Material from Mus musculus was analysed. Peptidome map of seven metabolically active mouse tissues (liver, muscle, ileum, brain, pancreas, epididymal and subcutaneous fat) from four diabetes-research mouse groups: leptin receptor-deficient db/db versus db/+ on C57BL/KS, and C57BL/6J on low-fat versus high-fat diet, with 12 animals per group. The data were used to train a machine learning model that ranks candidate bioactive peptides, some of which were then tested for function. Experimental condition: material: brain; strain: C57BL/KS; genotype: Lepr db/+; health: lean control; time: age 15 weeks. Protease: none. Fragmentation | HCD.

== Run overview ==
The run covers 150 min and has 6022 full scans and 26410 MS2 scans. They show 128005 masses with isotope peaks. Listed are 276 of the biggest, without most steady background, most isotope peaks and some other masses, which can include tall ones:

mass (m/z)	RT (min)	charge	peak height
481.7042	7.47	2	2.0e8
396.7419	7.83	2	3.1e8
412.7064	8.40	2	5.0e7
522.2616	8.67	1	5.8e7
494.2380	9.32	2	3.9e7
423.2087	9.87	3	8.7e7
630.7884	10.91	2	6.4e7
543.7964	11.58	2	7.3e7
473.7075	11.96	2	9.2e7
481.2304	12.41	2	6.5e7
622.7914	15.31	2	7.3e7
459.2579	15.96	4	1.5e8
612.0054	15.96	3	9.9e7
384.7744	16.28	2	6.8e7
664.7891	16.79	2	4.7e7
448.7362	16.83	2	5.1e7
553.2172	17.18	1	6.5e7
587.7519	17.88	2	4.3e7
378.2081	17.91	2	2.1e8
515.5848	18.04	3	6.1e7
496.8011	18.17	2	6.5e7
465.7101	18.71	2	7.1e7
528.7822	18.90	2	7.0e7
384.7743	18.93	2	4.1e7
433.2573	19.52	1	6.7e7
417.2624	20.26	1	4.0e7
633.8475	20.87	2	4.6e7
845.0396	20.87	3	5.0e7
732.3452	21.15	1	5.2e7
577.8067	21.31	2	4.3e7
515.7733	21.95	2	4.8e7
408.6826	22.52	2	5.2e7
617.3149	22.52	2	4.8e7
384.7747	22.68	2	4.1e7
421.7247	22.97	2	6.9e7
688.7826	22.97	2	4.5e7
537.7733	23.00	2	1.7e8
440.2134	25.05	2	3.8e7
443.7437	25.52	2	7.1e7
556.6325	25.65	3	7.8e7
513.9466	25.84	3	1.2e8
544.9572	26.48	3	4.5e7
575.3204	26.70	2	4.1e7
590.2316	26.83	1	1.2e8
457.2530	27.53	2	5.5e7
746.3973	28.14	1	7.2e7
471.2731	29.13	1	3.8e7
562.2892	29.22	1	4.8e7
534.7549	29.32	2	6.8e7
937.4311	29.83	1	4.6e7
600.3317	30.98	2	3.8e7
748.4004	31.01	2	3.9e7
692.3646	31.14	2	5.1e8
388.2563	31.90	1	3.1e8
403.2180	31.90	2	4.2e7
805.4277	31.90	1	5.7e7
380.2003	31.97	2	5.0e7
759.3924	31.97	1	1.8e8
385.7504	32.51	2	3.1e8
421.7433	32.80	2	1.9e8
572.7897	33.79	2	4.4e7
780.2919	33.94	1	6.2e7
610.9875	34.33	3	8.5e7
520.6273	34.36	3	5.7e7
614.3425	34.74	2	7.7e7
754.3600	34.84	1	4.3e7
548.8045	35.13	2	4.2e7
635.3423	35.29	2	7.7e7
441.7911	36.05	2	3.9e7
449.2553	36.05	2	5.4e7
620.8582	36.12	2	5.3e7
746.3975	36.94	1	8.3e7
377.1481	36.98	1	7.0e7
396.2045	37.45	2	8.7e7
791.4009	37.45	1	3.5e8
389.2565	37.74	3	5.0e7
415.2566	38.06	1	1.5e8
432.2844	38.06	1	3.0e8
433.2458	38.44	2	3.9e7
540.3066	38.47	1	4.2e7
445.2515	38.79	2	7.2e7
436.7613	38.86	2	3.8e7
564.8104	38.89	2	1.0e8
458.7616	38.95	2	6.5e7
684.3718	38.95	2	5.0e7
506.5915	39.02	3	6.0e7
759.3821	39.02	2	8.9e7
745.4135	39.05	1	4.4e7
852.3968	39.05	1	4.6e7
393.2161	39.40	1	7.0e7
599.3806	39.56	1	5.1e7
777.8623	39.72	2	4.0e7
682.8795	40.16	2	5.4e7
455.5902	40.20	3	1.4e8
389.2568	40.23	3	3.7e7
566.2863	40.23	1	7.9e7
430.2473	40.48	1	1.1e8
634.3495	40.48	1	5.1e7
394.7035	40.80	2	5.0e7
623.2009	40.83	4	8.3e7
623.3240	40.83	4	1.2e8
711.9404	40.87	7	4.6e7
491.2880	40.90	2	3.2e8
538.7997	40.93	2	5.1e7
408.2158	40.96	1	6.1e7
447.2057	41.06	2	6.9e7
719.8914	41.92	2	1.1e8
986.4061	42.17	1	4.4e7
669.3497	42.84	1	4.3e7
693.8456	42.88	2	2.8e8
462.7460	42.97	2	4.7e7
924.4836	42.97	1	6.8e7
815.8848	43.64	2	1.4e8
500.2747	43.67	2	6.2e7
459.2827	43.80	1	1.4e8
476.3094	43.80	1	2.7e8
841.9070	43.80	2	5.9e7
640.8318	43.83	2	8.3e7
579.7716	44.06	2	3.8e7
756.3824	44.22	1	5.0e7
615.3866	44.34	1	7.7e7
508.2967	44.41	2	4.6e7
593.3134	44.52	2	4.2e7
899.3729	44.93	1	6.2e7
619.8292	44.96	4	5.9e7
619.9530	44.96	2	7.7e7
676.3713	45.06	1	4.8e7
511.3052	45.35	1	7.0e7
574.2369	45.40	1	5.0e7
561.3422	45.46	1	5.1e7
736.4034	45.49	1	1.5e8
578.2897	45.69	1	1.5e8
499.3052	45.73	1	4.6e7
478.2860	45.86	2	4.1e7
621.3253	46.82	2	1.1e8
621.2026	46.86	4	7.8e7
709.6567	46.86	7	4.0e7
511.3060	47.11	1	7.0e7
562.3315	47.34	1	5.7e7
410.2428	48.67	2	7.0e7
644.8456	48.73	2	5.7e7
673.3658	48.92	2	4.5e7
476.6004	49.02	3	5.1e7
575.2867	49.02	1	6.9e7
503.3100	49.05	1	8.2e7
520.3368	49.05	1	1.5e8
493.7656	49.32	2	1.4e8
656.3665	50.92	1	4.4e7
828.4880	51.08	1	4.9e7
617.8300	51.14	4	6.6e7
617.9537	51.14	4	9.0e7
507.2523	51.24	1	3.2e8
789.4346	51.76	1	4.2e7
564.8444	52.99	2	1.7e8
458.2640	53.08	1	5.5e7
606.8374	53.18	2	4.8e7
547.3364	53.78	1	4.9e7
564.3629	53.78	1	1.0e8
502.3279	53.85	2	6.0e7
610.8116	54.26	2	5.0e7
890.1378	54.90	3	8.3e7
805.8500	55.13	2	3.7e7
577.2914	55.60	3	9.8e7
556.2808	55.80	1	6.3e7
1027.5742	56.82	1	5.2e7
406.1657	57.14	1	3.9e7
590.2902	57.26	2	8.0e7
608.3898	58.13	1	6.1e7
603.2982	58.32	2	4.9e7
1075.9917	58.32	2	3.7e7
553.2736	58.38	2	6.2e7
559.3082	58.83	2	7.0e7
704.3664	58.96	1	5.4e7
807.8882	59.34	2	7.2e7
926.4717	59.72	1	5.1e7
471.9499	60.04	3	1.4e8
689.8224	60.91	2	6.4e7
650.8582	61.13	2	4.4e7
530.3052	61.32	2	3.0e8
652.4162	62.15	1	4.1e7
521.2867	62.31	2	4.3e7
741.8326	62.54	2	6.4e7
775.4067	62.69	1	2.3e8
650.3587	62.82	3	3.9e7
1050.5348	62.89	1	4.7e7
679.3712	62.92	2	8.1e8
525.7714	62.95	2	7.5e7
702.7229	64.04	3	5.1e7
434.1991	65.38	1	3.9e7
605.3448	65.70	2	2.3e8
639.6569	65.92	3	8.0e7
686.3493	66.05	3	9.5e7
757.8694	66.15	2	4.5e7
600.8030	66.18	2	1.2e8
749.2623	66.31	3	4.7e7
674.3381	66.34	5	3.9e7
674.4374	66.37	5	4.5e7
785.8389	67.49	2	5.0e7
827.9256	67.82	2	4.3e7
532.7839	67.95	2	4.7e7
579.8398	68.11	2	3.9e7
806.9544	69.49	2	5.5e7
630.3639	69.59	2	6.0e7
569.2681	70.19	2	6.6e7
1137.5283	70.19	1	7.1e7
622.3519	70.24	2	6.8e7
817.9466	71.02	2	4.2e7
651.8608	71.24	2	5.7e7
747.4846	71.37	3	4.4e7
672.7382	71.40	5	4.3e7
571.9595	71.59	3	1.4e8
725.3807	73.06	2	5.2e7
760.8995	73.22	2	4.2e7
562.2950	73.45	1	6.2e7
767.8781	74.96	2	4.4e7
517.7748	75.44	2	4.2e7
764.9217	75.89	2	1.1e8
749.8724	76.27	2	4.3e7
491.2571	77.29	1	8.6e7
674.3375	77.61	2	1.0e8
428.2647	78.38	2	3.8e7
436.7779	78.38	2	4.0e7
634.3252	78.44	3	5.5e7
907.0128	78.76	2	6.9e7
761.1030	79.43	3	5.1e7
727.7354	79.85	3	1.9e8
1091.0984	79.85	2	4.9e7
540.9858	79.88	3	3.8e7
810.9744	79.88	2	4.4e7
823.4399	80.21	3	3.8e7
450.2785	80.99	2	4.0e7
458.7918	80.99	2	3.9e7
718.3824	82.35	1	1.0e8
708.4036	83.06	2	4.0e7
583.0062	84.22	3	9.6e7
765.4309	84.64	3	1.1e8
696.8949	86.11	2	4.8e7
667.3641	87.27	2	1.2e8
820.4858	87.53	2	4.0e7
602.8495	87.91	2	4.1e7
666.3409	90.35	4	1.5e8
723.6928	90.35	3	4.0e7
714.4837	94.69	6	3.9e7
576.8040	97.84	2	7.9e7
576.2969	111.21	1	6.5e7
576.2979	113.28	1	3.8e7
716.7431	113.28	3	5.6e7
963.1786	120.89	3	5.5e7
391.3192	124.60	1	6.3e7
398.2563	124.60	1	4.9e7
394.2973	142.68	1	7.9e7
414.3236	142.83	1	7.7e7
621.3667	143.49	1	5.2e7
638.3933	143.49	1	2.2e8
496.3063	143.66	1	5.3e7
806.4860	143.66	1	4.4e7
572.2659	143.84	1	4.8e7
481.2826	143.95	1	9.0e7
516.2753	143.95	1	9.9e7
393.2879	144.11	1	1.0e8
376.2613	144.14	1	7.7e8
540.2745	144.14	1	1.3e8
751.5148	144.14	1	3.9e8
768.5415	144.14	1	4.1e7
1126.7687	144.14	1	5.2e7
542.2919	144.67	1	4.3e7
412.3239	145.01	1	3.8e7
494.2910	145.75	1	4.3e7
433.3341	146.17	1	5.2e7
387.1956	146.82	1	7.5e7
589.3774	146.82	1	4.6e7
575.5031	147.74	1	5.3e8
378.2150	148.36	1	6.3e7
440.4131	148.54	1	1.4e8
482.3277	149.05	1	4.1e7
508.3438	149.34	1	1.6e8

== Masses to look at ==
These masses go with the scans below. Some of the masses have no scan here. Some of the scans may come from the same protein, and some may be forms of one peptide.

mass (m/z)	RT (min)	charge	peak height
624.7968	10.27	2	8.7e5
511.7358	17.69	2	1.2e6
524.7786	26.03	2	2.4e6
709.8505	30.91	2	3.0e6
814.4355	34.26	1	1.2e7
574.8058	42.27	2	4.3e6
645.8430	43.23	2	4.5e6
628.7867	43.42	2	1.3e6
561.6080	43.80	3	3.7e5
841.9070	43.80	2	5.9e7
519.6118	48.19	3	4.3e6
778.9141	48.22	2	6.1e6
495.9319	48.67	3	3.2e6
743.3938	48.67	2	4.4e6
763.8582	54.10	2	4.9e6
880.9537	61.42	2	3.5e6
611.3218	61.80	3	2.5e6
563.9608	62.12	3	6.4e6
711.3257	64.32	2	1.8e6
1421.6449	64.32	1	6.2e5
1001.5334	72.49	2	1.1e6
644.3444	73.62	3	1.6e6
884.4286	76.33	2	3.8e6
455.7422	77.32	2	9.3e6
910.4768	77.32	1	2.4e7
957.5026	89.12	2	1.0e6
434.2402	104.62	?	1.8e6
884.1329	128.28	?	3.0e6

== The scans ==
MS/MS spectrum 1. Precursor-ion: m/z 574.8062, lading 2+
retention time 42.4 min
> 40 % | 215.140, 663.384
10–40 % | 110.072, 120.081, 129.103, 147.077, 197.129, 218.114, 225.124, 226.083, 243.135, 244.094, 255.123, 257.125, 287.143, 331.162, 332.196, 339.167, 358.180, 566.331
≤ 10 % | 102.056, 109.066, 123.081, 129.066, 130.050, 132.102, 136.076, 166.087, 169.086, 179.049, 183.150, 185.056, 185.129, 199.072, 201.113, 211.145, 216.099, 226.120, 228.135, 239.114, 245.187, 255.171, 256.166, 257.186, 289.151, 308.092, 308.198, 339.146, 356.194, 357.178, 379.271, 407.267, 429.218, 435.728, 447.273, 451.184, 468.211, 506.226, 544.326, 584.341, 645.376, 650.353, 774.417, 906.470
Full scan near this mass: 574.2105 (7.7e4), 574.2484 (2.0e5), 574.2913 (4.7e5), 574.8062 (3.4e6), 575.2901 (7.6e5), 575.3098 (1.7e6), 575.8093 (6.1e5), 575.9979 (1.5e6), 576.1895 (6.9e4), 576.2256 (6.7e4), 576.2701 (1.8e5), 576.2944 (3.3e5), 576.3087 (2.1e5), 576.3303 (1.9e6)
Explained peaks: a_1 102.056, imm. H 110.072, internal-PL-CO 183.150, internal-PL 211.145, a_2 215.140, internal-NE-CO 216.099, b_2-H2O 225.124, internal-NE-H2O 226.083, internal-LN 228.135, y_2-H2O 239.114, b_2 243.135, internal-NE 244.094, y_2 257.125, internal-PPL 308.198, y_6²⁺ 332.196, b_3-H2O 339.167, y_3 356.194, b_3 357.178, internal-PPLV 407.267, internal-PLVH 447.273, b_4-H2O 468.211, internal-PPLVH 544.326, y_5 566.331, y_6-H2O 645.376, y_6 663.384, y_7-H2O 774.417, y_8 906.470
Shortlist: {"ELNEPPLVHT": "secure"}
From: Proteasome subunit beta type-6 (Psmb6, Q60692)

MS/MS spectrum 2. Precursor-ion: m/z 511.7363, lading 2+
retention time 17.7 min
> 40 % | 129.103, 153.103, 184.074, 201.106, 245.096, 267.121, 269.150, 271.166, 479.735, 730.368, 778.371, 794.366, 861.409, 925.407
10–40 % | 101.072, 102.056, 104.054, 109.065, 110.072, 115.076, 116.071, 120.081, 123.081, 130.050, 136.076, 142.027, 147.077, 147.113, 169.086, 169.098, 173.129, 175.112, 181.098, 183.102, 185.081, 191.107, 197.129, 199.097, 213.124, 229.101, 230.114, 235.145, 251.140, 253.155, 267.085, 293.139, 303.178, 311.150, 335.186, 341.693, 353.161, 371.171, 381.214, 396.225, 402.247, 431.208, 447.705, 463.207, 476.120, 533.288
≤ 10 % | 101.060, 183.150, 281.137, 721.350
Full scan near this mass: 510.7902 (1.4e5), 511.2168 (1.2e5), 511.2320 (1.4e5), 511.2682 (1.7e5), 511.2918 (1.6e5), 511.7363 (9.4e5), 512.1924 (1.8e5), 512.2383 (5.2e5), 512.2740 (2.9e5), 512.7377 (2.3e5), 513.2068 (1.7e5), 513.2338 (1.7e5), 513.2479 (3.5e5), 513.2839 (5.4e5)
Explained peaks: imm. Q 101.072, imm. M 104.054, y_1-NH3 130.050, y_1 147.077, b_2-CH4SO 181.098, b_2 245.096, y_2 303.178, y_3 402.247, y_8-CH4SO²⁺ 431.208, y_8²⁺ 463.207, precursor-CH4SO²⁺ 479.735, y_4 533.288, y_6 721.350, y_7 778.371, y_8-CH4SO 861.409, y_8 925.407
Shortlist: {"PM(+15.99)GGMMVRQ": "probable", "PMGGM(+15.99)MVRQ": "outside chance"}
From: Proteasome subunit beta type-6 (Psmb6, Q60692)

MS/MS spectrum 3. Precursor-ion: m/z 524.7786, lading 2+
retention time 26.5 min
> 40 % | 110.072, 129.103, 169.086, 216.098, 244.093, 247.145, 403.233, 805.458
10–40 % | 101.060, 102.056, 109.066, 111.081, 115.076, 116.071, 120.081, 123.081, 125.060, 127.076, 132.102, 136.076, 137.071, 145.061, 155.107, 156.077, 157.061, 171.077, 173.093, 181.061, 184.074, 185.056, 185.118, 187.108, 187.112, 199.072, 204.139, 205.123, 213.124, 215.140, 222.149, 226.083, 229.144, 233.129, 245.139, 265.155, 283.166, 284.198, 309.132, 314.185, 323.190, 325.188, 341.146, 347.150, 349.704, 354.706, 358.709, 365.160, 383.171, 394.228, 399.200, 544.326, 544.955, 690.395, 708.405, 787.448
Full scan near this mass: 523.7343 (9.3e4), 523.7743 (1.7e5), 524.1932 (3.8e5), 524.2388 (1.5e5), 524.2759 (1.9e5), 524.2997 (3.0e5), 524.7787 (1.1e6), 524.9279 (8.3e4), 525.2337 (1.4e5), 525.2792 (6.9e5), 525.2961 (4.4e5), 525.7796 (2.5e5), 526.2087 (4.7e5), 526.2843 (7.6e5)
Explained peaks: imm. E 102.056, imm. H 110.072, a_2 216.098, b_2-H2O 226.083, b_2 244.093, b_3 341.146, y_7²⁺ 354.706, y_8-H2O²⁺ 394.228, y_4 399.200, y_8²⁺ 403.233, internal-PPLVH 544.326, y_7-H2O 690.395, y_7 708.405, y_8-H2O 787.448, y_8 805.458
Shortlist: {"NEPPLVHTAA": "probable"}
From: Proteasome subunit beta type-6 (Psmb6, Q60692)

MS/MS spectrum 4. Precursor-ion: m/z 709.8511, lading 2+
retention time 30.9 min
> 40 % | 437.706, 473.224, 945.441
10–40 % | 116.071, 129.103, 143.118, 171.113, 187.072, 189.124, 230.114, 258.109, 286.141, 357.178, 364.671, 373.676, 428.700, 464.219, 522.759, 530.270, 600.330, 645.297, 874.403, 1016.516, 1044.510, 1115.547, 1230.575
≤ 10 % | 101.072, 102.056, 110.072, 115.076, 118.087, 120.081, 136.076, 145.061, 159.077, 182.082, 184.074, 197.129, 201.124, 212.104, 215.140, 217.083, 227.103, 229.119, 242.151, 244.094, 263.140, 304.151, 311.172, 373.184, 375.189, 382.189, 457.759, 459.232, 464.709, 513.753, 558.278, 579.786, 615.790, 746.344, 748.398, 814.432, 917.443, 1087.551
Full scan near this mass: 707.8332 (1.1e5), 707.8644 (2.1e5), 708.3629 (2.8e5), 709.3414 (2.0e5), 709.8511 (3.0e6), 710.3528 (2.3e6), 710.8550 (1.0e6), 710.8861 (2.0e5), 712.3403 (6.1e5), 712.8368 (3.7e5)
Explained peaks: imm. Q 101.072, y_1 118.087, internal-SG 145.061, internal-SA 159.077, y_2-H2O 171.113, internal-AD 187.072, y_2 189.124, internal-TQ-H2O 212.104, internal-DT 217.083, internal-TQ 230.114, internal-AVA 242.151, internal-AAD 258.109, y_3-H2O 286.141, y_3 304.151, y_4-H2O 357.178, b_8-H2O²⁺ 364.671, b_8²⁺ 373.676, y_4 375.189, b_9-H2O²⁺ 428.700, b_9²⁺ 437.706, b_5 459.232, b_10-H2O²⁺ 464.219, b_10-NH3²⁺ 464.709, b_10²⁺ 473.224, b_11-H2O²⁺ 513.753, b_11²⁺ 522.759, b_6 530.270, b_12²⁺ 558.278, b_13²⁺ 615.790, b_7 645.297, b_8 746.344, b_9 874.403, a_10 917.443, b_10 945.441, a_11 1016.516, b_11 1044.510, a_12 1087.551, b_12 1115.547, b_13 1230.575
Shortlist: {"RSGSAADTQAVADAV": "secure"}
From: Proteasome subunit beta type-6 (Psmb6, Q60692)

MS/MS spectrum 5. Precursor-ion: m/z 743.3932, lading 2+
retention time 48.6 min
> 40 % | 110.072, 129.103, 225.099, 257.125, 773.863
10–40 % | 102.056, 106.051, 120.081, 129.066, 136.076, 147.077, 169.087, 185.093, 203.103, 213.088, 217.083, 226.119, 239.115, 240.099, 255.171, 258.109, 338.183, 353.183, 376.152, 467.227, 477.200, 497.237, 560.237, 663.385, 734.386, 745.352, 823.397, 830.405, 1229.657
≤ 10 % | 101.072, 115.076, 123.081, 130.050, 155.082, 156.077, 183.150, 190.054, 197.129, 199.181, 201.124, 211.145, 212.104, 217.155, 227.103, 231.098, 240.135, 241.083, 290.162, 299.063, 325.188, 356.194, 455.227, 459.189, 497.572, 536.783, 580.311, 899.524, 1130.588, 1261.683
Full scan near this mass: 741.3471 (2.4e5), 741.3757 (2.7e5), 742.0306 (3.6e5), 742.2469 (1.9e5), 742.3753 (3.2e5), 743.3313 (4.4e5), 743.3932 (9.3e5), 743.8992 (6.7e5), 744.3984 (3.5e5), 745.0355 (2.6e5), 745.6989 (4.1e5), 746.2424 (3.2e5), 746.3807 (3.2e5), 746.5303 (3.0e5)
Against scan 1, this peptide measures about 337.17 Da heavier. Recurring here: scan 1's y_2, y_3 and y_6. Shifted by that mass: that scan's b_2 to 580.311 (b_5 here).
Explained peaks: y_1-H2O 102.056, imm. H 110.072, b_2 225.099, y_2-H2O 239.115, y_2 257.125, b_3 338.183, y_3 356.194, b_4 467.227, b_5 580.311, y_6 663.385, precursor-H2O²⁺ 734.386, b_7 823.397, b_10 1130.588, b_11 1229.657, y_11 1261.683
Shortlist: {"HSIELNEPPLVHT": "secure"}
From: Proteasome subunit beta type-6 (Psmb6, Q60692)

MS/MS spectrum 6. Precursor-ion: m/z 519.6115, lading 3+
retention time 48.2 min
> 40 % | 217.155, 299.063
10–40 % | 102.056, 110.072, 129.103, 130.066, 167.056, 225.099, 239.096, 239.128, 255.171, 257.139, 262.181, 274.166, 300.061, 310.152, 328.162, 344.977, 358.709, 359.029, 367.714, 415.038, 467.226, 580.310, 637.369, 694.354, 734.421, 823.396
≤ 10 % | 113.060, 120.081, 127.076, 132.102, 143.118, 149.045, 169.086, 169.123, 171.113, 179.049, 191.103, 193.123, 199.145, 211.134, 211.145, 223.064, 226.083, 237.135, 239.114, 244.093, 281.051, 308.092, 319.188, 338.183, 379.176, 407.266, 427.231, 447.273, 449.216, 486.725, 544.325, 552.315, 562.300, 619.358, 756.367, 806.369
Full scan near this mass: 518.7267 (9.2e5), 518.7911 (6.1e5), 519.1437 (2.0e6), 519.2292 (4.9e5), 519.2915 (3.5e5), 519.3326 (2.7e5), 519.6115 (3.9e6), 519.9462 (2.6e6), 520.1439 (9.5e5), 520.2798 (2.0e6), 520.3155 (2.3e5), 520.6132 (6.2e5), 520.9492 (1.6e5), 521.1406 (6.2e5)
Against scan 5, this peptide measures about 71.04 Da heavier. Recurring here: scan 5's b_2, b_3, b_4, b_5 and b_7. Moved by the same mass: that scan's y_2 to 328.162 (y_3 here), y_3 to 427.231 (y_4 here), y_6 to 734.421 (y_7 here).
Explained peaks: imm. E 102.056, imm. H 110.072, y_2 191.103, b_2 225.099, y_3-H2O 310.152, y_6²⁺ 319.188, y_3 328.162, b_3 338.183, y_7-H2O²⁺ 358.709, y_7²⁺ 367.714, internal-PPLV 407.266, y_4 427.231, internal-PLVH 447.273, b_4-H2O 449.216, b_4 467.226, internal-PPLVH 544.325, a_5 552.315, b_5-H2O 562.300, b_5 580.310, y_6-H2O 619.358, y_6 637.369, b_6 694.354, y_7 734.421, b_7-NH3 806.369, b_7 823.396
Shortlist: {"HSIELNEPPLVHTA": "secure"}
From: Proteasome subunit beta type-6 (Psmb6, Q60692)

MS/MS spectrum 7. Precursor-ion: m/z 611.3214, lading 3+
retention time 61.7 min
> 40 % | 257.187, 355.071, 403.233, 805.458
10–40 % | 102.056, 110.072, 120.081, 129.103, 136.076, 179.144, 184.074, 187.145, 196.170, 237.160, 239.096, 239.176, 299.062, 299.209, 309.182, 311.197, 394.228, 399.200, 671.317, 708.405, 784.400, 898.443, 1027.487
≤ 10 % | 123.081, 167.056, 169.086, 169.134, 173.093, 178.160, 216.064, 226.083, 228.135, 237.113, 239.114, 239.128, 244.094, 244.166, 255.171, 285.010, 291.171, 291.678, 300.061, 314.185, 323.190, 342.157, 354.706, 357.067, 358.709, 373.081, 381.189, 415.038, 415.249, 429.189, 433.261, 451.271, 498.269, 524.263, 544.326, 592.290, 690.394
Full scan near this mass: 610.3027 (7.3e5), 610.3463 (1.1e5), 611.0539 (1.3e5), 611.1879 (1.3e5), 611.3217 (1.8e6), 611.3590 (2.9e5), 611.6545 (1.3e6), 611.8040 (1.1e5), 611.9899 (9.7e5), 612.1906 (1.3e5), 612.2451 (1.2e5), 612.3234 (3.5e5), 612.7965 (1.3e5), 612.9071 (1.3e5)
Relative to scan 3, the neutral mass is about 783.40 Da heavier. Shared peaks include scan 3's y_4, y_7, y_7²⁺, y_8 and y_8²⁺. Moved by the same mass: scan 3's b_2 to 1027.487 (b_9 here).
Explained peaks: imm. E 102.056, imm. H 110.072, imm. F 120.081, b_3 342.157, y_7²⁺ 354.706, y_4-H2O 381.189, y_8-H2O²⁺ 394.228, y_4 399.200, y_8²⁺ 403.233, b_4 429.189, internal-LVHT 451.271, y_5 498.269, b_5-H2O 524.263, internal-PPLVH 544.326, b_6 671.317, y_7-H2O 690.394, y_7 708.405, b_7 784.400, y_8 805.458, b_8 898.443, b_9 1027.487
Shortlist: {"GFHSIELNEPPLVHTAA": "secure"}
From: Proteasome subunit beta type-6 (Psmb6, Q60692)

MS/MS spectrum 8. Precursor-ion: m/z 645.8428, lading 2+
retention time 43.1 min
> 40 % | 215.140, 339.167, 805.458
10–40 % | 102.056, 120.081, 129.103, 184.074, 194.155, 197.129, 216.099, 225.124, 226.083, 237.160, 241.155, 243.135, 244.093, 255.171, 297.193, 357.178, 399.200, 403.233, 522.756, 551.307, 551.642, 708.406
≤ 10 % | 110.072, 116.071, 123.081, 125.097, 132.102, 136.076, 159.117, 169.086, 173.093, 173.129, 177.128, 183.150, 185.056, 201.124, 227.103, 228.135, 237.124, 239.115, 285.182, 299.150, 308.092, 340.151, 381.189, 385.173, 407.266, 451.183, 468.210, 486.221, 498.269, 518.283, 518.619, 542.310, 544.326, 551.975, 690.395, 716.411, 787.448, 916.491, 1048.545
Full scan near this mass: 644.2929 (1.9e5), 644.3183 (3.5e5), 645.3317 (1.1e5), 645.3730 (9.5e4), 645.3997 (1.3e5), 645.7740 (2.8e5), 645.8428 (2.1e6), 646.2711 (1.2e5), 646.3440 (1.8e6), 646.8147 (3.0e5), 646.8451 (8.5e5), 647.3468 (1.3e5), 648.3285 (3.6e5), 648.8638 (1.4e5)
Compared with scan 1, the neutral mass is about 142.07 Da heavier. Recurring here: scan 1's b_2 and b_3. Shifted by that mass, divided by the ion's charge: scan 1's y_2 to 399.200 (y_4 here), y_3 to 498.269 (y_5 here), y_5 to 708.406 (y_7 here), y_6 to 805.458 (y_8 here), y_6²⁺ to 403.233 (y_8²⁺ here).
Explained peaks: a_1 102.056, imm. H 110.072, internal-TA 173.093, a_2 215.140, internal-NE-CO 216.099, b_2-H2O 225.124, internal-NE-H2O 226.083, internal-EP 227.103, internal-LN 228.135, internal-HT 239.115, b_2 243.135, internal-NE 244.093, b_3-H2O 339.167, b_3-NH3 340.151, b_3 357.178, y_4-H2O 381.189, y_4 399.200, y_8²⁺ 403.233, internal-PPLV 407.266, b_4-H2O 468.210, b_4 486.221, y_5 498.269, internal-PPLVH 544.326, y_7-H2O 690.395, y_7 708.406, y_8-H2O 787.448, y_8 805.458, y_9-H2O 916.491, y_10 1048.545
Shortlist: {"ELNEPPLVHTAA": "secure"}
From: Proteasome subunit beta type-6 (Psmb6, Q60692)

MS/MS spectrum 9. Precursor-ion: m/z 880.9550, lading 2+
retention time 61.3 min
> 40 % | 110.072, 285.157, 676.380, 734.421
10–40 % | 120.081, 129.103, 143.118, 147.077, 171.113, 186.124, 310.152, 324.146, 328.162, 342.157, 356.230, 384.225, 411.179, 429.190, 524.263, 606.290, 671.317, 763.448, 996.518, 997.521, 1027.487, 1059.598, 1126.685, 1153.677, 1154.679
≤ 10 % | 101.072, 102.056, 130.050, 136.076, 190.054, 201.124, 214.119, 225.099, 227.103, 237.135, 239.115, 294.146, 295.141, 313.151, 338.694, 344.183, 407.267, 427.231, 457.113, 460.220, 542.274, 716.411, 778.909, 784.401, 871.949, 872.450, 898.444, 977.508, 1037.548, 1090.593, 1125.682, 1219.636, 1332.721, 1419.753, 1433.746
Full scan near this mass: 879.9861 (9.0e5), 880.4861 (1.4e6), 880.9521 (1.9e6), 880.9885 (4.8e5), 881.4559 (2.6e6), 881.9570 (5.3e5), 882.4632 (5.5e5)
Relative to scan 7, this peptide measures about 71.05 Da lighter. The peaks in common include scan 7's b_3, b_4, b_6, b_7, b_8 and b_9. Shifted by that mass: scan 7's y_4 to 328.162 (y_3 here), y_5 to 427.231 (y_4 here), y_8 to 734.421 (y_7 here).
Explained peaks: imm. E 102.056, imm. H 110.072, imm. F 120.081, internal-SI 201.124, internal-HS 225.099, internal-EP 227.103, internal-VH 237.135, internal-HT 239.115, y_3-H2O 310.152, b_3-H2O 324.146, y_3 328.162, b_3 342.157, internal-PPLV 407.267, b_4-H2O 411.179, y_4 427.231, b_4 429.190, b_5-H2O 524.263, b_5 542.274, b_6 671.317, y_7-H2O 716.411, y_7 734.421, y_14²⁺ 778.909, b_7 784.401, precursor-H2O²⁺ 871.949, precursor-NH3²⁺ 872.450, b_8 898.444, y_9 977.508, b_9 1027.487, y_10 1090.593, y_11 1219.636, y_12 1332.721, y_13 1419.753, b_13 1433.746
Shortlist: {"GFHSIELNEPPLVHTA": "secure"}
From: Proteasome subunit beta type-6 (Psmb6, Q60692)
Probably co-isolated: VPERAPLPPPVPSQFQ (2+, m/z 879.99): y_1 147.077, y_2 294.146, y_5 606.290, b_7 763.448, y_9 996.518, b_11 1153.677

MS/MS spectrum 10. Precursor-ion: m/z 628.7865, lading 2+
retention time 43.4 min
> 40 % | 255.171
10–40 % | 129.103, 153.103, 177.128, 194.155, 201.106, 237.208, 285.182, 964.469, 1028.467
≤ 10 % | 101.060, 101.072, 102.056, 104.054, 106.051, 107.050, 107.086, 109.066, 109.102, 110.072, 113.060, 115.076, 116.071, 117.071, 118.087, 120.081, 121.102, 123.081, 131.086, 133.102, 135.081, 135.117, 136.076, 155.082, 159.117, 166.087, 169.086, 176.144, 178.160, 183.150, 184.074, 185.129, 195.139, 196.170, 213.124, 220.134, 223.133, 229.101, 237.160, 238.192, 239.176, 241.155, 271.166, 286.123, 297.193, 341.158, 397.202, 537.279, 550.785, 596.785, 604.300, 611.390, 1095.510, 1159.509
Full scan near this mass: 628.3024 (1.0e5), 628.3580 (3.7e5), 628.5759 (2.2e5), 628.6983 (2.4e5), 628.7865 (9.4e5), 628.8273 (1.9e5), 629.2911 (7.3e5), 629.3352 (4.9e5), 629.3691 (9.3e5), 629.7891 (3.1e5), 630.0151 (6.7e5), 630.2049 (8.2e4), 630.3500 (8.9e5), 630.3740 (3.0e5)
Explained peaks: imm. Q 101.072, imm. M 104.054, imm. F 120.081, y_1 166.087, a_2 201.106, b_2 229.101, b_3 286.123, y_4 537.279, precursor-CH4SO²⁺ 596.785, y_9-CH4SO 964.469, y_9 1028.467, y_10-CH4SO 1095.510, y_10 1159.509
Shortlist: {"PMGGM(+15.99)MVRQSF": "uncertain", "PMGGMM(+15.99)VRQSF": "uncertain"}
From: Proteasome subunit beta type-6 (Psmb6, Q60692)

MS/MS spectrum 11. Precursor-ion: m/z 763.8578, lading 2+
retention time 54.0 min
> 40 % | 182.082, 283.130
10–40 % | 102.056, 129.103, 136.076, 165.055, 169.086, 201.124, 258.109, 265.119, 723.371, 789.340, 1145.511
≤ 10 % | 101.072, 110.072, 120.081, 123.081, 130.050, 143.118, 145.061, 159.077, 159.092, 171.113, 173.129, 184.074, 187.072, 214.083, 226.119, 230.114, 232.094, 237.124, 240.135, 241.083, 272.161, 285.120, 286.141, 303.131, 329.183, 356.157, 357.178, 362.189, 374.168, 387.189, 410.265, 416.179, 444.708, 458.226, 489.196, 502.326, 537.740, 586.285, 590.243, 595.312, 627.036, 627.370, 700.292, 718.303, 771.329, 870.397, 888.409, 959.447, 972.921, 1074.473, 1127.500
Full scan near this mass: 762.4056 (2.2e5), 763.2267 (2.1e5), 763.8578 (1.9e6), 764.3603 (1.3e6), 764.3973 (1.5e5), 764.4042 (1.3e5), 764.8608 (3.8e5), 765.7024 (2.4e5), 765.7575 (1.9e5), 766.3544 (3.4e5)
Explained peaks: imm. Q 101.072, imm. Y 136.076, internal-AV-CO 143.118, b_2 145.061, internal-SA 159.077, internal-AV 171.113, internal-VT-CO 173.129, y_1 182.082, internal-AD 187.072, internal-VT 201.124, b_3-H2O 214.083, internal-TQ 230.114, b_3 232.094, internal-AAD 258.109, y_2-H2O 265.119, internal-AVT 272.161, y_2 283.130, b_4-H2O 285.120, internal-VAD 286.141, b_4 303.131, b_5-H2O 356.157, internal-AVAD 357.178, b_5 374.168, internal-DAVT 387.189, internal-ADTQ 416.179, b_6 489.196, b_7 590.243, b_8-H2O 700.292, b_8 718.303, b_9-H2O 771.329, b_9 789.340, b_10-H2O 870.397, b_10 888.409, b_11 959.447, b_12 1074.473, b_13-H2O 1127.500, b_13 1145.511
Shortlist: {"SGSAADTQAVADAVTY": "secure"}
From: Proteasome subunit beta type-6 (Psmb6, Q60692)

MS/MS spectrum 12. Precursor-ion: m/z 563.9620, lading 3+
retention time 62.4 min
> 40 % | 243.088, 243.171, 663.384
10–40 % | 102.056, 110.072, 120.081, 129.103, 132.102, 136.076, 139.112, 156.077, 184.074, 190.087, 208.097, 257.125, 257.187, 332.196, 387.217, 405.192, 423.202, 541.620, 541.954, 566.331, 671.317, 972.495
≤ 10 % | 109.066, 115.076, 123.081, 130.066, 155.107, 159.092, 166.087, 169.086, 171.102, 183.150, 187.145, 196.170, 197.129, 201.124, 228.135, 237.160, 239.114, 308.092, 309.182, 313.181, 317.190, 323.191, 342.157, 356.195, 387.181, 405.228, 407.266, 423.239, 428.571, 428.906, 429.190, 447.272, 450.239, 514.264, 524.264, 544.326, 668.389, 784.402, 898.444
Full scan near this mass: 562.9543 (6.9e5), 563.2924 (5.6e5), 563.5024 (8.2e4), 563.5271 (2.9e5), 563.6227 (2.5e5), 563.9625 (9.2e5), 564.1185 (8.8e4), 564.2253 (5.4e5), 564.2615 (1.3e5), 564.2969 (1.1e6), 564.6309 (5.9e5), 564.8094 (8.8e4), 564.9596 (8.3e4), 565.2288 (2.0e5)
Compared with scan 9, the neutral mass is about 71.03 Da lighter. Recurring here: scan 9's b_3, b_4, b_6, b_7 and b_8. Shifted by that mass: that scan's y_3 to 257.125 (y_2 here), y_4 to 356.195 (y_3 here), y_7 to 663.384 (y_6 here).
Explained peaks: y_1-H2O 102.056, imm. H 110.072, imm. F 120.081, y_2-H2O 239.114, y_2 257.125, y_6-H2O²⁺ 323.191, y_6²⁺ 332.196, b_3 342.157, y_3 356.195, internal-PPLV 407.266, b_4 429.190, internal-PLVH 447.272, b_5-H2O 524.264, internal-PPLVH 544.326, y_5 566.331, y_6 663.384, b_6 671.317, b_7 784.402, b_8 898.444
Shortlist: {"GFHSIELNEPPLVHT": "secure"}
From: Proteasome subunit beta type-6 (Psmb6, Q60692)

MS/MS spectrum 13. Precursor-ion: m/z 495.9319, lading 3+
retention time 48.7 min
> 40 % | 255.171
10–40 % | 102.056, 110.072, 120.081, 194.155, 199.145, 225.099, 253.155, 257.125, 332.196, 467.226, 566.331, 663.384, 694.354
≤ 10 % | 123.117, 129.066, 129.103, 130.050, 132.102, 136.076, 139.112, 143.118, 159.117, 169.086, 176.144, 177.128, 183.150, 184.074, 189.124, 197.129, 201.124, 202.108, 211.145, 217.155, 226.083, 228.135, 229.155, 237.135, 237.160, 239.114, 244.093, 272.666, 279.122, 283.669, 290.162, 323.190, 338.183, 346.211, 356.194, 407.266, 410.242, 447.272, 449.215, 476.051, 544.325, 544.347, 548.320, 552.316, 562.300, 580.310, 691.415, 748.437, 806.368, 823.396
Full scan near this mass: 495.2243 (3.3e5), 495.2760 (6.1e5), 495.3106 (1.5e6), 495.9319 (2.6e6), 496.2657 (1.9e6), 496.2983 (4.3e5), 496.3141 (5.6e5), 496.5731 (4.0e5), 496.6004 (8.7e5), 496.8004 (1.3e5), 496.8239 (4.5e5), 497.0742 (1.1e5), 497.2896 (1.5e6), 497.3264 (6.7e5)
Same neutral mass as scan 5, at another charge and at about the same time. Recurring here: that scan's b_2, b_3, b_4, b_5, b_7, y_2, y_3 and y_6.
Explained peaks: y_1-H2O 102.056, imm. H 110.072, y_2²⁺ 129.066, internal-PL-CO 183.150, internal-SI 201.124, internal-PL 211.145, b_2 225.099, internal-NE-H2O 226.083, internal-LN 228.135, internal-VH 237.135, y_2-H2O 239.114, internal-NE 244.093, y_2 257.125, y_5²⁺ 283.669, y_6-H2O²⁺ 323.190, y_6²⁺ 332.196, b_3 338.183, y_3 356.194, internal-PPLV 407.266, internal-PLVH 447.272, b_4-H2O 449.215, b_4 467.226, internal-PPLVH 544.325, y_5-H2O 548.320, a_5 552.316, b_5-H2O 562.300, y_5 566.331, b_5 580.310, y_6 663.384, b_6 694.354, b_7-NH3 806.368, b_7 823.396
Shortlist: {"HSIELNEPPLVHT": "secure"}
From: Proteasome subunit beta type-6 (Psmb6, Q60692)

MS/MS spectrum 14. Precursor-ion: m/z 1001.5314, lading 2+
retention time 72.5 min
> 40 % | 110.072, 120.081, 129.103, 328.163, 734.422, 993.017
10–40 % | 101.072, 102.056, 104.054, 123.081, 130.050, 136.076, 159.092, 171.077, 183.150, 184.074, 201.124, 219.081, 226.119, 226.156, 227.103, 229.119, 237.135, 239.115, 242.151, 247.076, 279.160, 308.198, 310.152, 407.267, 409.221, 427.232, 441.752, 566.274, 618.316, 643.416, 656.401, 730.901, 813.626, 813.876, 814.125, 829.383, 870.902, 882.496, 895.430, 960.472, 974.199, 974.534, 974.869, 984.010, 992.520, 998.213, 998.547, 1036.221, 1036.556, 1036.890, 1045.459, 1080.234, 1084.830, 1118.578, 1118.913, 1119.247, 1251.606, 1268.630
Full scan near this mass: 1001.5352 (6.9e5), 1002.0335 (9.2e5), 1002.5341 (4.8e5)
Relative to scan 9, the neutral mass is about 241.15 Da heavier. Recurring here: that scan's y_3, y_4 and y_7. Shifted by that mass: that scan's b_9 to 1268.630 (b_11 here).
Explained peaks: a_1 101.072, imm. E 102.056, imm. H 110.072, imm. F 120.081, internal-SI 201.124, internal-EP 227.103, internal-VH 237.135, internal-HT 239.115, b_2 242.151, internal-PPL 308.198, y_3-H2O 310.152, y_3 328.163, internal-PPLV 407.267, y_4-H2O 409.221, y_4 427.232, b_5-NH3 566.274, y_7 734.422, b_8-NH3 895.430, precursor-H2O²⁺ 992.520, precursor-NH3²⁺ 993.017, b_11-NH3 1251.606, b_11 1268.630
Shortlist: {"QLGFHSIELNEPPLVHTA": "uncertain"}
From: Proteasome subunit beta type-6 (Psmb6, Q60692), if the peptide is right

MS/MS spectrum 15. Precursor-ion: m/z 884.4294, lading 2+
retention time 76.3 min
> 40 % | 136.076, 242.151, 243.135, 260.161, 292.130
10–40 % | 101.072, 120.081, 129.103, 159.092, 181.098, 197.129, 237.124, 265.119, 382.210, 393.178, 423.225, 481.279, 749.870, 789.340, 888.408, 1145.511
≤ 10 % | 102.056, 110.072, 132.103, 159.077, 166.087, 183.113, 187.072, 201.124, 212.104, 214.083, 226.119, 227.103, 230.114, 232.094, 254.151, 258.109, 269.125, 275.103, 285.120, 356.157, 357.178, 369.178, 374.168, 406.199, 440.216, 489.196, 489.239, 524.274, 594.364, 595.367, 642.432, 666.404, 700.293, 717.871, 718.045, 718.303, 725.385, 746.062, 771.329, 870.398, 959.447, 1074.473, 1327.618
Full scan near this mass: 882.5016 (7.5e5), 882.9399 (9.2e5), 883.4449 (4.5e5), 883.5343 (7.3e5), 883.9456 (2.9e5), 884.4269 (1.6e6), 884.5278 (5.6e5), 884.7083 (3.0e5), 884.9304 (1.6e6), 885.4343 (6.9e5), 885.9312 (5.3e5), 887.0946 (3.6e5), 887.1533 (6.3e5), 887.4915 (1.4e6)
Against scan 11, the neutral mass is about 241.14 Da heavier. Recurring here: scan 11's b_5, b_6, b_8, b_9, b_10, b_11, b_12 and b_13. Moved by the same mass: scan 11's y_1 to 423.225 (y_3 here), y_2 to 524.274 (y_4 here).
Explained peaks: imm. Q 101.072, y_1 132.103, imm. Y 136.076, internal-SA 159.077, internal-VT-H2O 183.113, internal-AD 187.072, internal-VT 201.124, internal-TQ-H2O 212.104, b_3-H2O 214.083, internal-TQ 230.114, b_3 232.094, internal-TY-CO 237.124, y_2-H2O 242.151, y_2-NH3 243.135, internal-AAD 258.109, y_2 260.161, internal-TY 265.119, b_4-H2O 285.120, internal-YQ 292.130, b_5-H2O 356.157, internal-AVAD 357.178, b_5 374.168, internal-TYQ 393.178, y_3-NH3 406.199, y_3 423.225, b_6 489.196, y_4 524.274, b_8-H2O 700.293, b_8 718.303, b_9-H2O 771.329, b_9 789.340, b_10-H2O 870.398, b_10 888.408, b_11 959.447, b_12 1074.473, b_13 1145.511, b_15-H2O 1327.618
Shortlist: {"SGSAADTQAVADAVTYQL": "secure"}
From: Proteasome subunit beta type-6 (Psmb6, Q60692)

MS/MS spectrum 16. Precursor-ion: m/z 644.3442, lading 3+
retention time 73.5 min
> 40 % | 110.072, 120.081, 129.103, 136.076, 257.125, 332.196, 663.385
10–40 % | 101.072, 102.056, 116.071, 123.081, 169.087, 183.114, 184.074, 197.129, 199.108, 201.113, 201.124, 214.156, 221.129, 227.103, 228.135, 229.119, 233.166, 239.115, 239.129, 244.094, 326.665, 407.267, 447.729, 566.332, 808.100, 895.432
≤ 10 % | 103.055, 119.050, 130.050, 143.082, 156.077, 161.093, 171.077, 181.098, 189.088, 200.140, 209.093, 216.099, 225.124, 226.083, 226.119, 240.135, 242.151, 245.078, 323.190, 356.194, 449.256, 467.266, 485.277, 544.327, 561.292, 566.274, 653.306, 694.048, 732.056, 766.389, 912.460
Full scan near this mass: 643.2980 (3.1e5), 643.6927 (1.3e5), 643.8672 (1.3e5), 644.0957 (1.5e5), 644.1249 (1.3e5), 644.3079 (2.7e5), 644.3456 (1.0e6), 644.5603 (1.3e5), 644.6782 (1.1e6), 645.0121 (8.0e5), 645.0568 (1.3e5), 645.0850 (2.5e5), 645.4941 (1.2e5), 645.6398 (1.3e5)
Against scan 12, this peptide measures about 241.15 Da heavier. Shared peaks include that scan's y_2, y_3, y_5, y_6 and y_6²⁺. Moved by the same mass: that scan's b_6 to 912.460 (b_8 here).
Explained peaks: a_1 101.072, y_1-H2O 102.056, imm. H 110.072, imm. F 120.081, internal-SI-H2O 183.114, internal-EP-CO 199.108, internal-LN-CO 200.140, internal-SI 201.124, internal-EP-H2O 209.093, a_2 214.156, internal-NE-CO 216.099, b_2-NH3 225.124, internal-NE-H2O 226.083, internal-EP 227.103, internal-LN 228.135, y_2-H2O 239.115, b_2 242.151, internal-NE 244.094, y_2 257.125, y_6-H2O²⁺ 323.190, b_6-H2O²⁺ 326.665, y_6²⁺ 332.196, y_3 356.194, internal-PPLV 407.267, b_8-H2O²⁺ 447.729, internal-PPLVH 544.327, b_10-H2O²⁺ 561.292, b_5-NH3 566.274, y_5 566.332, b_6-NH3 653.306, y_6 663.385, b_7-NH3 766.389, b_8-NH3 895.432, b_8 912.460
Shortlist: {"QLGFHSIELNEPPLVHT": "probable"}
From: Proteasome subunit beta type-6 (Psmb6, Q60692)

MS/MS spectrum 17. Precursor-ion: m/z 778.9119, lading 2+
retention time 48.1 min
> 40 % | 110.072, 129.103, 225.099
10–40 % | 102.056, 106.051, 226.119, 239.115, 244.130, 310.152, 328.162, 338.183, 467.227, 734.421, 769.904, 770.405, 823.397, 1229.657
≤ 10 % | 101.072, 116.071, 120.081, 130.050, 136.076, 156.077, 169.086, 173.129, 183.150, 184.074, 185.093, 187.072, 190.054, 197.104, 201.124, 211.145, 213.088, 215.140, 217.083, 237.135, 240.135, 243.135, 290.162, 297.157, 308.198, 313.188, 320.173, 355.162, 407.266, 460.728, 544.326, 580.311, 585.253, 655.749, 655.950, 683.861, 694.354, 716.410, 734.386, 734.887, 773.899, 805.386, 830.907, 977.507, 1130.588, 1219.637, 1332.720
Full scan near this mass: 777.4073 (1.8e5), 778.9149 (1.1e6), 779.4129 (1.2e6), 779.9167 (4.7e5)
The same neutral mass as scan 6, in a different charge state and at about the same time. Shared peaks include that scan's b_2, b_3, b_4, b_5, b_6, b_7, y_3 and y_7.
Explained peaks: imm. E 102.056, imm. H 110.072, internal-SI-CO 173.129, internal-PL-CO 183.150, a_2 197.104, internal-SI 201.124, internal-PL 211.145, internal-IE-CO 215.140, b_2 225.099, internal-VH 237.135, internal-HT 239.115, internal-IE 243.135, internal-PPL 308.198, y_3-H2O 310.152, b_3-H2O 320.173, y_3 328.162, b_3 338.183, internal-PPLV 407.266, b_8²⁺ 460.728, b_4 467.227, internal-PPLVH 544.326, b_5 580.311, b_12²⁺ 683.861, b_6 694.354, y_7-H2O 716.410, b_13²⁺ 734.386, y_7 734.421, b_13²⁺ M+1 734.887, precursor-H2O²⁺ 769.904, precursor-H2O²⁺ M+1 770.405, b_7-H2O 805.386, b_7 823.397, y_9 977.507, b_10 1130.588, y_11 1219.637, b_11 1229.657, y_12 1332.720
Shortlist: {"HSIELNEPPLVHTA": "secure"}
From: Proteasome subunit beta type-6 (Psmb6, Q60692)

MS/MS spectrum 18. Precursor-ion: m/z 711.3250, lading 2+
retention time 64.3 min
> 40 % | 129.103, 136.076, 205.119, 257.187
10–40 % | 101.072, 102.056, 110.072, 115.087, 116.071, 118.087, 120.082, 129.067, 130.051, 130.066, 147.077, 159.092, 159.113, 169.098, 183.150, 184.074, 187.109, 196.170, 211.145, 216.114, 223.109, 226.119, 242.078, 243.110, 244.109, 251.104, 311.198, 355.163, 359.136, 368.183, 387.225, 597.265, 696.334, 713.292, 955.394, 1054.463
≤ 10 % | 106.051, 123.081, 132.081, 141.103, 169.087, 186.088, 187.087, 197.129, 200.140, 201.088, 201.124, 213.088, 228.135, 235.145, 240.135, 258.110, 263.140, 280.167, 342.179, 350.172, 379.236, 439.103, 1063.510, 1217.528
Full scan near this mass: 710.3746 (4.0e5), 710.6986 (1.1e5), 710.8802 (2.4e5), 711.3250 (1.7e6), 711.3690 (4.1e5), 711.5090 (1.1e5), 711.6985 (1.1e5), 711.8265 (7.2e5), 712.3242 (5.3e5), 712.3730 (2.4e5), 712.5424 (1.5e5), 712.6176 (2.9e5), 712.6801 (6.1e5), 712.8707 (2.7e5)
Explained peaks: imm. Q 101.072, imm. E 102.056, y_1 118.087, imm. Y 136.076, imm. W 159.092, y_2-H2O 187.109, y_2 205.119, a_2 216.114, internal-GGQ 243.110, b_2 244.109, internal-GGQV 342.179, y_3-H2O 350.172, internal-PQE 355.163, b_3 359.136, y_3 368.183, internal-PQEGGQ 597.265, b_6 713.292, b_9 955.394, b_10 1054.463, y_10 1063.510, b_11 1217.528
Shortlist: {"GWDPQEGGQVYSV": "secure"}
From: Proteasome subunit beta type-6 (Psmb6, Q60692)

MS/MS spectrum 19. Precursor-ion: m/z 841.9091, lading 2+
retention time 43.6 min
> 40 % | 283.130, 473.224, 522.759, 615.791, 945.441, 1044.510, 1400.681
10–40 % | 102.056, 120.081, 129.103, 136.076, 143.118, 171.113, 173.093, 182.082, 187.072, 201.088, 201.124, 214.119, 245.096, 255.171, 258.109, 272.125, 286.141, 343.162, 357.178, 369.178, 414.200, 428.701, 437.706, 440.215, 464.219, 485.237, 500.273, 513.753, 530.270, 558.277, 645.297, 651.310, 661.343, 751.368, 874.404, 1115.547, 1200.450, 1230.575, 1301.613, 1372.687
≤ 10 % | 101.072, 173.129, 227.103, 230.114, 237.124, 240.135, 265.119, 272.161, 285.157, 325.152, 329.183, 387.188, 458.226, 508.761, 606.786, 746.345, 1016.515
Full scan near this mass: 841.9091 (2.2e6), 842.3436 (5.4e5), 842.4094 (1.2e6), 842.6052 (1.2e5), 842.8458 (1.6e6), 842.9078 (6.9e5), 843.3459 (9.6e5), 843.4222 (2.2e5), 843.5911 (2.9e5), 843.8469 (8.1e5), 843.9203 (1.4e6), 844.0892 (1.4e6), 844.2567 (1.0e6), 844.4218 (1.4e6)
Compared with scan 11, this peptide measures about 156.10 Da heavier. The peaks in common include that scan's y_1 and y_2. Moved by the same mass: scan 11's b_5 to 530.270 (b_6 here), b_6 to 645.297 (b_7 here), b_7 to 746.345 (b_8 here), b_8 to 874.404 (b_9 here), b_9 to 945.441 (b_10 here).
Explained peaks: imm. Q 101.072, imm. Y 136.076, internal-AV-CO 143.118, internal-AV 171.113, internal-VT-CO 173.129, y_1 182.082, internal-AD 187.072, internal-VT 201.124, internal-TQ 230.114, internal-AAD 258.109, y_2-H2O 265.119, internal-AVT 272.161, y_2 283.130, internal-VAD 286.141, internal-AVAD 357.178, internal-DAVT 387.188, b_9-H2O²⁺ 428.701, b_9²⁺ 437.706, b_10-H2O²⁺ 464.219, b_10²⁺ 473.224, b_11-H2O²⁺ 513.753, b_11²⁺ 522.759, b_6 530.270, b_12²⁺ 558.277, b_13-H2O²⁺ 606.786, b_13²⁺ 615.791, b_7 645.297, b_14²⁺ 651.310, b_8 746.345, b_16²⁺ 751.368, b_9 874.404, b_10 945.441, a_11 1016.515, b_11 1044.510, b_12 1115.547, b_13 1230.575, b_14 1301.613, a_15 1372.687, b_15 1400.681
Shortlist: {"RSGSAADTQAVADAVTY": "secure"}
From: Proteasome subunit beta type-6 (Psmb6, Q60692)

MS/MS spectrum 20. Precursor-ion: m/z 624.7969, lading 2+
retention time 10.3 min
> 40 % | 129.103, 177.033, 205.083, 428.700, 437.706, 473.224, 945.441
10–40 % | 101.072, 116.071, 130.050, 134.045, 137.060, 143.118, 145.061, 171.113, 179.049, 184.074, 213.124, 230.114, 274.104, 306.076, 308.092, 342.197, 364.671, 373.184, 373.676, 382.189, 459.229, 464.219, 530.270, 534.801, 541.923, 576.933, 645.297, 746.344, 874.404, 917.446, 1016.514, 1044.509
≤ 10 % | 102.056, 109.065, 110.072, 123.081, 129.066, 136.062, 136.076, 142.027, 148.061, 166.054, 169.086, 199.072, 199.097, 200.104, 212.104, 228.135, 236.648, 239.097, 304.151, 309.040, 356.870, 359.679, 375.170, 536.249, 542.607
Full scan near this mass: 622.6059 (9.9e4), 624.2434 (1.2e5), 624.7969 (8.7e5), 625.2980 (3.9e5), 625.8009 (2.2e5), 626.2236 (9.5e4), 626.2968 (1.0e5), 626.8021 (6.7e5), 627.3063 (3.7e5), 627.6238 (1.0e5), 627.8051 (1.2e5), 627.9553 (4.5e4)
Compared with scan 4, the neutral mass is about 170.11 Da lighter. The peaks in common include that scan's b_7, b_8, b_8²⁺, b_9, b_9²⁺, b_10, b_10²⁺ and b_11. Shifted by that mass: scan 4's y_3 to 134.045 (y_1 here), y_4 to 205.083 (y_2 here).
Explained peaks: imm. Q 101.072, y_1 134.045, internal-AV-CO 143.118, internal-SG 145.061, internal-AV 171.113, internal-QA 200.104, y_2 205.083, internal-TQ-H2O 212.104, internal-TQ 230.114, y_3 304.151, b_8-H2O²⁺ 364.671, b_8²⁺ 373.676, b_9-H2O²⁺ 428.700, b_9²⁺ 437.706, b_5 459.229, b_10-H2O²⁺ 464.219, b_10²⁺ 473.224, b_6 530.270, b_7 645.297, b_8 746.344, b_9 874.404, a_10 917.446, b_10 945.441, a_11 1016.514, b_11 1044.509
Shortlist: {"RSGSAADTQAVAD": "secure"}
From: Proteasome subunit beta type-6 (Psmb6, Q60692)

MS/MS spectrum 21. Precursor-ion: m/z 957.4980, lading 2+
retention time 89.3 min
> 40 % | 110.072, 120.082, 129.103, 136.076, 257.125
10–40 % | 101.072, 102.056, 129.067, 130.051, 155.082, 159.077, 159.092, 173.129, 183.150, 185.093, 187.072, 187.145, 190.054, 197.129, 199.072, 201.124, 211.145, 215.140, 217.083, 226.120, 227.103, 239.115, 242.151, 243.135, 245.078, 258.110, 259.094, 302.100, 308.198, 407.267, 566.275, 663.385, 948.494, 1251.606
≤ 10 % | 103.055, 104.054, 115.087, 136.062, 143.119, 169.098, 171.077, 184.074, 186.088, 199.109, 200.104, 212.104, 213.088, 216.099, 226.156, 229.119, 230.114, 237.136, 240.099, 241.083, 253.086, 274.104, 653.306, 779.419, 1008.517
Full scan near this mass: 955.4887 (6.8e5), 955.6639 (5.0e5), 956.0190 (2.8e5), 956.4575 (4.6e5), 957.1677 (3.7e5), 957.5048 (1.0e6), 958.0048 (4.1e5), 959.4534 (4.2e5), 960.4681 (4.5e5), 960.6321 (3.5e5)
Relative to scan 12, the neutral mass is about 224.12 Da heavier. Shared peaks include that scan's y_2 and y_6. Shifted by that mass: that scan's b_3 to 566.275 (b_5 here), b_4 to 653.306 (b_6 here), b_7 to 1008.517 (b_9 here).
Explained peaks: imm. Q 101.072, y_1-H2O 102.056, imm. H 110.072, imm. F 120.082, a_2 197.129, y_2-H2O 239.115, y_2 257.125, internal-PPL 308.198, internal-PPLV 407.267, b_5 566.275, b_6 653.306, y_6 663.385, precursor-H2O²⁺ 948.494, b_9 1008.517, b_11 1251.606
Shortlist: {"(-17.03)-QLGFHSIELNEPPLVHT": "probable"}
From: Proteasome subunit beta type-6 (Psmb6, Q60692)

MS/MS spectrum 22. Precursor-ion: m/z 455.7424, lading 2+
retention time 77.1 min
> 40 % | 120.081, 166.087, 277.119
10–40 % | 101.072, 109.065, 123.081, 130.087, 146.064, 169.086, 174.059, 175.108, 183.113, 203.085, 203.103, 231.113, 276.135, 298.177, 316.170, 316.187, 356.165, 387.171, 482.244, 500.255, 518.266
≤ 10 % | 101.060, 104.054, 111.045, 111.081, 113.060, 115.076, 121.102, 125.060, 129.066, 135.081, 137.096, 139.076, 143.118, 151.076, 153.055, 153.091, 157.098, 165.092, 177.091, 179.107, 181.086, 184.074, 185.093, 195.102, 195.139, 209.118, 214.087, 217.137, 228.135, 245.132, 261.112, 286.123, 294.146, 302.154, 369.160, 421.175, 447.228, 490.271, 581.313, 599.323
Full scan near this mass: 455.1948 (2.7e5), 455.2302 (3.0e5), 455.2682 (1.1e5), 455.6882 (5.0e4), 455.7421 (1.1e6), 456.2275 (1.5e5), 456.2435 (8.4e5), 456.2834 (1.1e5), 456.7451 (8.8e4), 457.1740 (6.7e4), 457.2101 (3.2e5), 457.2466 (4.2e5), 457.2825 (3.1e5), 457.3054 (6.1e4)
Explained peaks: imm. Q 101.072, imm. M 104.054, imm. F 120.081, y_1 166.087, a_2 175.108, b_2-H2O 185.093, internal-MA 203.085, b_2 203.103, internal-IM-CO 217.137, internal-VQ 228.135, internal-IM 245.132, y_2-H2O 276.135, y_2-NH3 277.119, y_2 294.146, b_3-H2O 298.177, internal-MAV 302.154, internal-IMA 316.170, b_3 316.187, b_4 447.228, a_5 490.271, b_5-H2O 500.255, b_5 518.266, b_6-H2O 599.323
Shortlist: {"TTIMAVQF": "probable"}
From: Proteasome subunit beta type-6 (Psmb6, Q60692)

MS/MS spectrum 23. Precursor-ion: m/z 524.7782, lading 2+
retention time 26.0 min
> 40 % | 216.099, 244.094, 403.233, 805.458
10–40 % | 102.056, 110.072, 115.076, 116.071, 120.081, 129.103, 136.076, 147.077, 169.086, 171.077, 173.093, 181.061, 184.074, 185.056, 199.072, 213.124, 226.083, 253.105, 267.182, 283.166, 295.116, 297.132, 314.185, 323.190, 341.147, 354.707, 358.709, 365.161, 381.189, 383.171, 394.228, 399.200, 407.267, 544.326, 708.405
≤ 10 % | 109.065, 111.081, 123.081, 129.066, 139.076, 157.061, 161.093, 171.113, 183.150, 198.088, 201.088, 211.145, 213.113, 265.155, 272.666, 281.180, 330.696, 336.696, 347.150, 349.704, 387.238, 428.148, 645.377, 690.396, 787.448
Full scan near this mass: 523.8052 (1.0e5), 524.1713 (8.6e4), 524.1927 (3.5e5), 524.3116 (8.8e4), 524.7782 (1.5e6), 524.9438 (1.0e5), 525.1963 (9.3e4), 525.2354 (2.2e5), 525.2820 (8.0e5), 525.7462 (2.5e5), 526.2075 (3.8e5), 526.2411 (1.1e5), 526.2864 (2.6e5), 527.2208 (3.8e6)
Same precursor as scan 3. The peaks in common include that scan's b_2, b_3, y_4, y_7, y_7²⁺, y_8 and y_8²⁺.
Explained peaks: imm. E 102.056, imm. H 110.072, y_2 161.093, internal-TA 173.093, internal-PL-CO 183.150, internal-PL 211.145, a_2 216.099, b_2-H2O 226.083, b_2 244.094, b_3 341.147, y_7²⁺ 354.707, y_4-H2O 381.189, y_8-H2O²⁺ 394.228, y_4 399.200, y_8²⁺ 403.233, internal-PPLV 407.267, internal-PPLVH 544.326, internal-PPLVHT 645.377, y_7-H2O 690.396, y_7 708.405, y_8-H2O 787.448, y_8 805.458
Shortlist: {"NEPPLVHTAA": "probable"}
From: Proteasome subunit beta type-6 (Psmb6, Q60692)

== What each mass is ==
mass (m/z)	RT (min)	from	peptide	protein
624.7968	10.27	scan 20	RSGSAADTQAVAD	Psmb6
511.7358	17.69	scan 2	PM(+15.99)GGMMVRQ (site uncertain)	Psmb6
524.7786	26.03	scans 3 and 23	NEPPLVHTAA	Psmb6
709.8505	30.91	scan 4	RSGSAADTQAVADAV	Psmb6
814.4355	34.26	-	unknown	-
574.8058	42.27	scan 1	ELNEPPLVHT	Psmb6
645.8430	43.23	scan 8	ELNEPPLVHTAA	Psmb6
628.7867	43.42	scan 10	PMGGM(+15.99)MVRQSF (site uncertain)	Psmb6
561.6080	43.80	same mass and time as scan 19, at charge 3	RSGSAADTQAVADAVTY	Psmb6
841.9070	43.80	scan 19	RSGSAADTQAVADAVTY	Psmb6
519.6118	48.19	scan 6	HSIELNEPPLVHTA	Psmb6
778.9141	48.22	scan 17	HSIELNEPPLVHTA	Psmb6
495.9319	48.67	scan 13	HSIELNEPPLVHT	Psmb6
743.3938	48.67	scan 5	HSIELNEPPLVHT	Psmb6
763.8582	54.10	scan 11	SGSAADTQAVADAVTY	Psmb6
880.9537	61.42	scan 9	GFHSIELNEPPLVHTA	Psmb6
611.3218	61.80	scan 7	GFHSIELNEPPLVHTAA	Psmb6
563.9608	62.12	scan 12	GFHSIELNEPPLVHT	Psmb6
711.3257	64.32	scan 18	GWDPQEGGQVYSV	Psmb6
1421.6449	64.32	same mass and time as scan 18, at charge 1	GWDPQEGGQVYSV	Psmb6
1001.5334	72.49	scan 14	QLGFHSIELNEPPLVHTA (uncertain)	Psmb6, if the peptide is right
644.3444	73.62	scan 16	QLGFHSIELNEPPLVHT	Psmb6
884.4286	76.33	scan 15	SGSAADTQAVADAVTYQL	Psmb6
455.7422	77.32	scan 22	TTIMAVQF	Psmb6
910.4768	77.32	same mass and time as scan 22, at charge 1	TTIMAVQF	Psmb6
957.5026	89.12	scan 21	(-17.03)-QLGFHSIELNEPPLVHT	Psmb6
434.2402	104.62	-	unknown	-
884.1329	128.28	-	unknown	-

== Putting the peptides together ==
- Scans 1, 2, 3, 4, 5, 6, 7, 8, 9, 10, 11, 12, 13, 15, 16, 17, 18, 19, 20, 21, 22 and 23: 18 peptides of Proteasome subunit beta type-6 (Psmb6, Q60692). These scans cover residues 34-41, 78-113 and 135-158 of its 238 residues. Scan 14 may belong here too.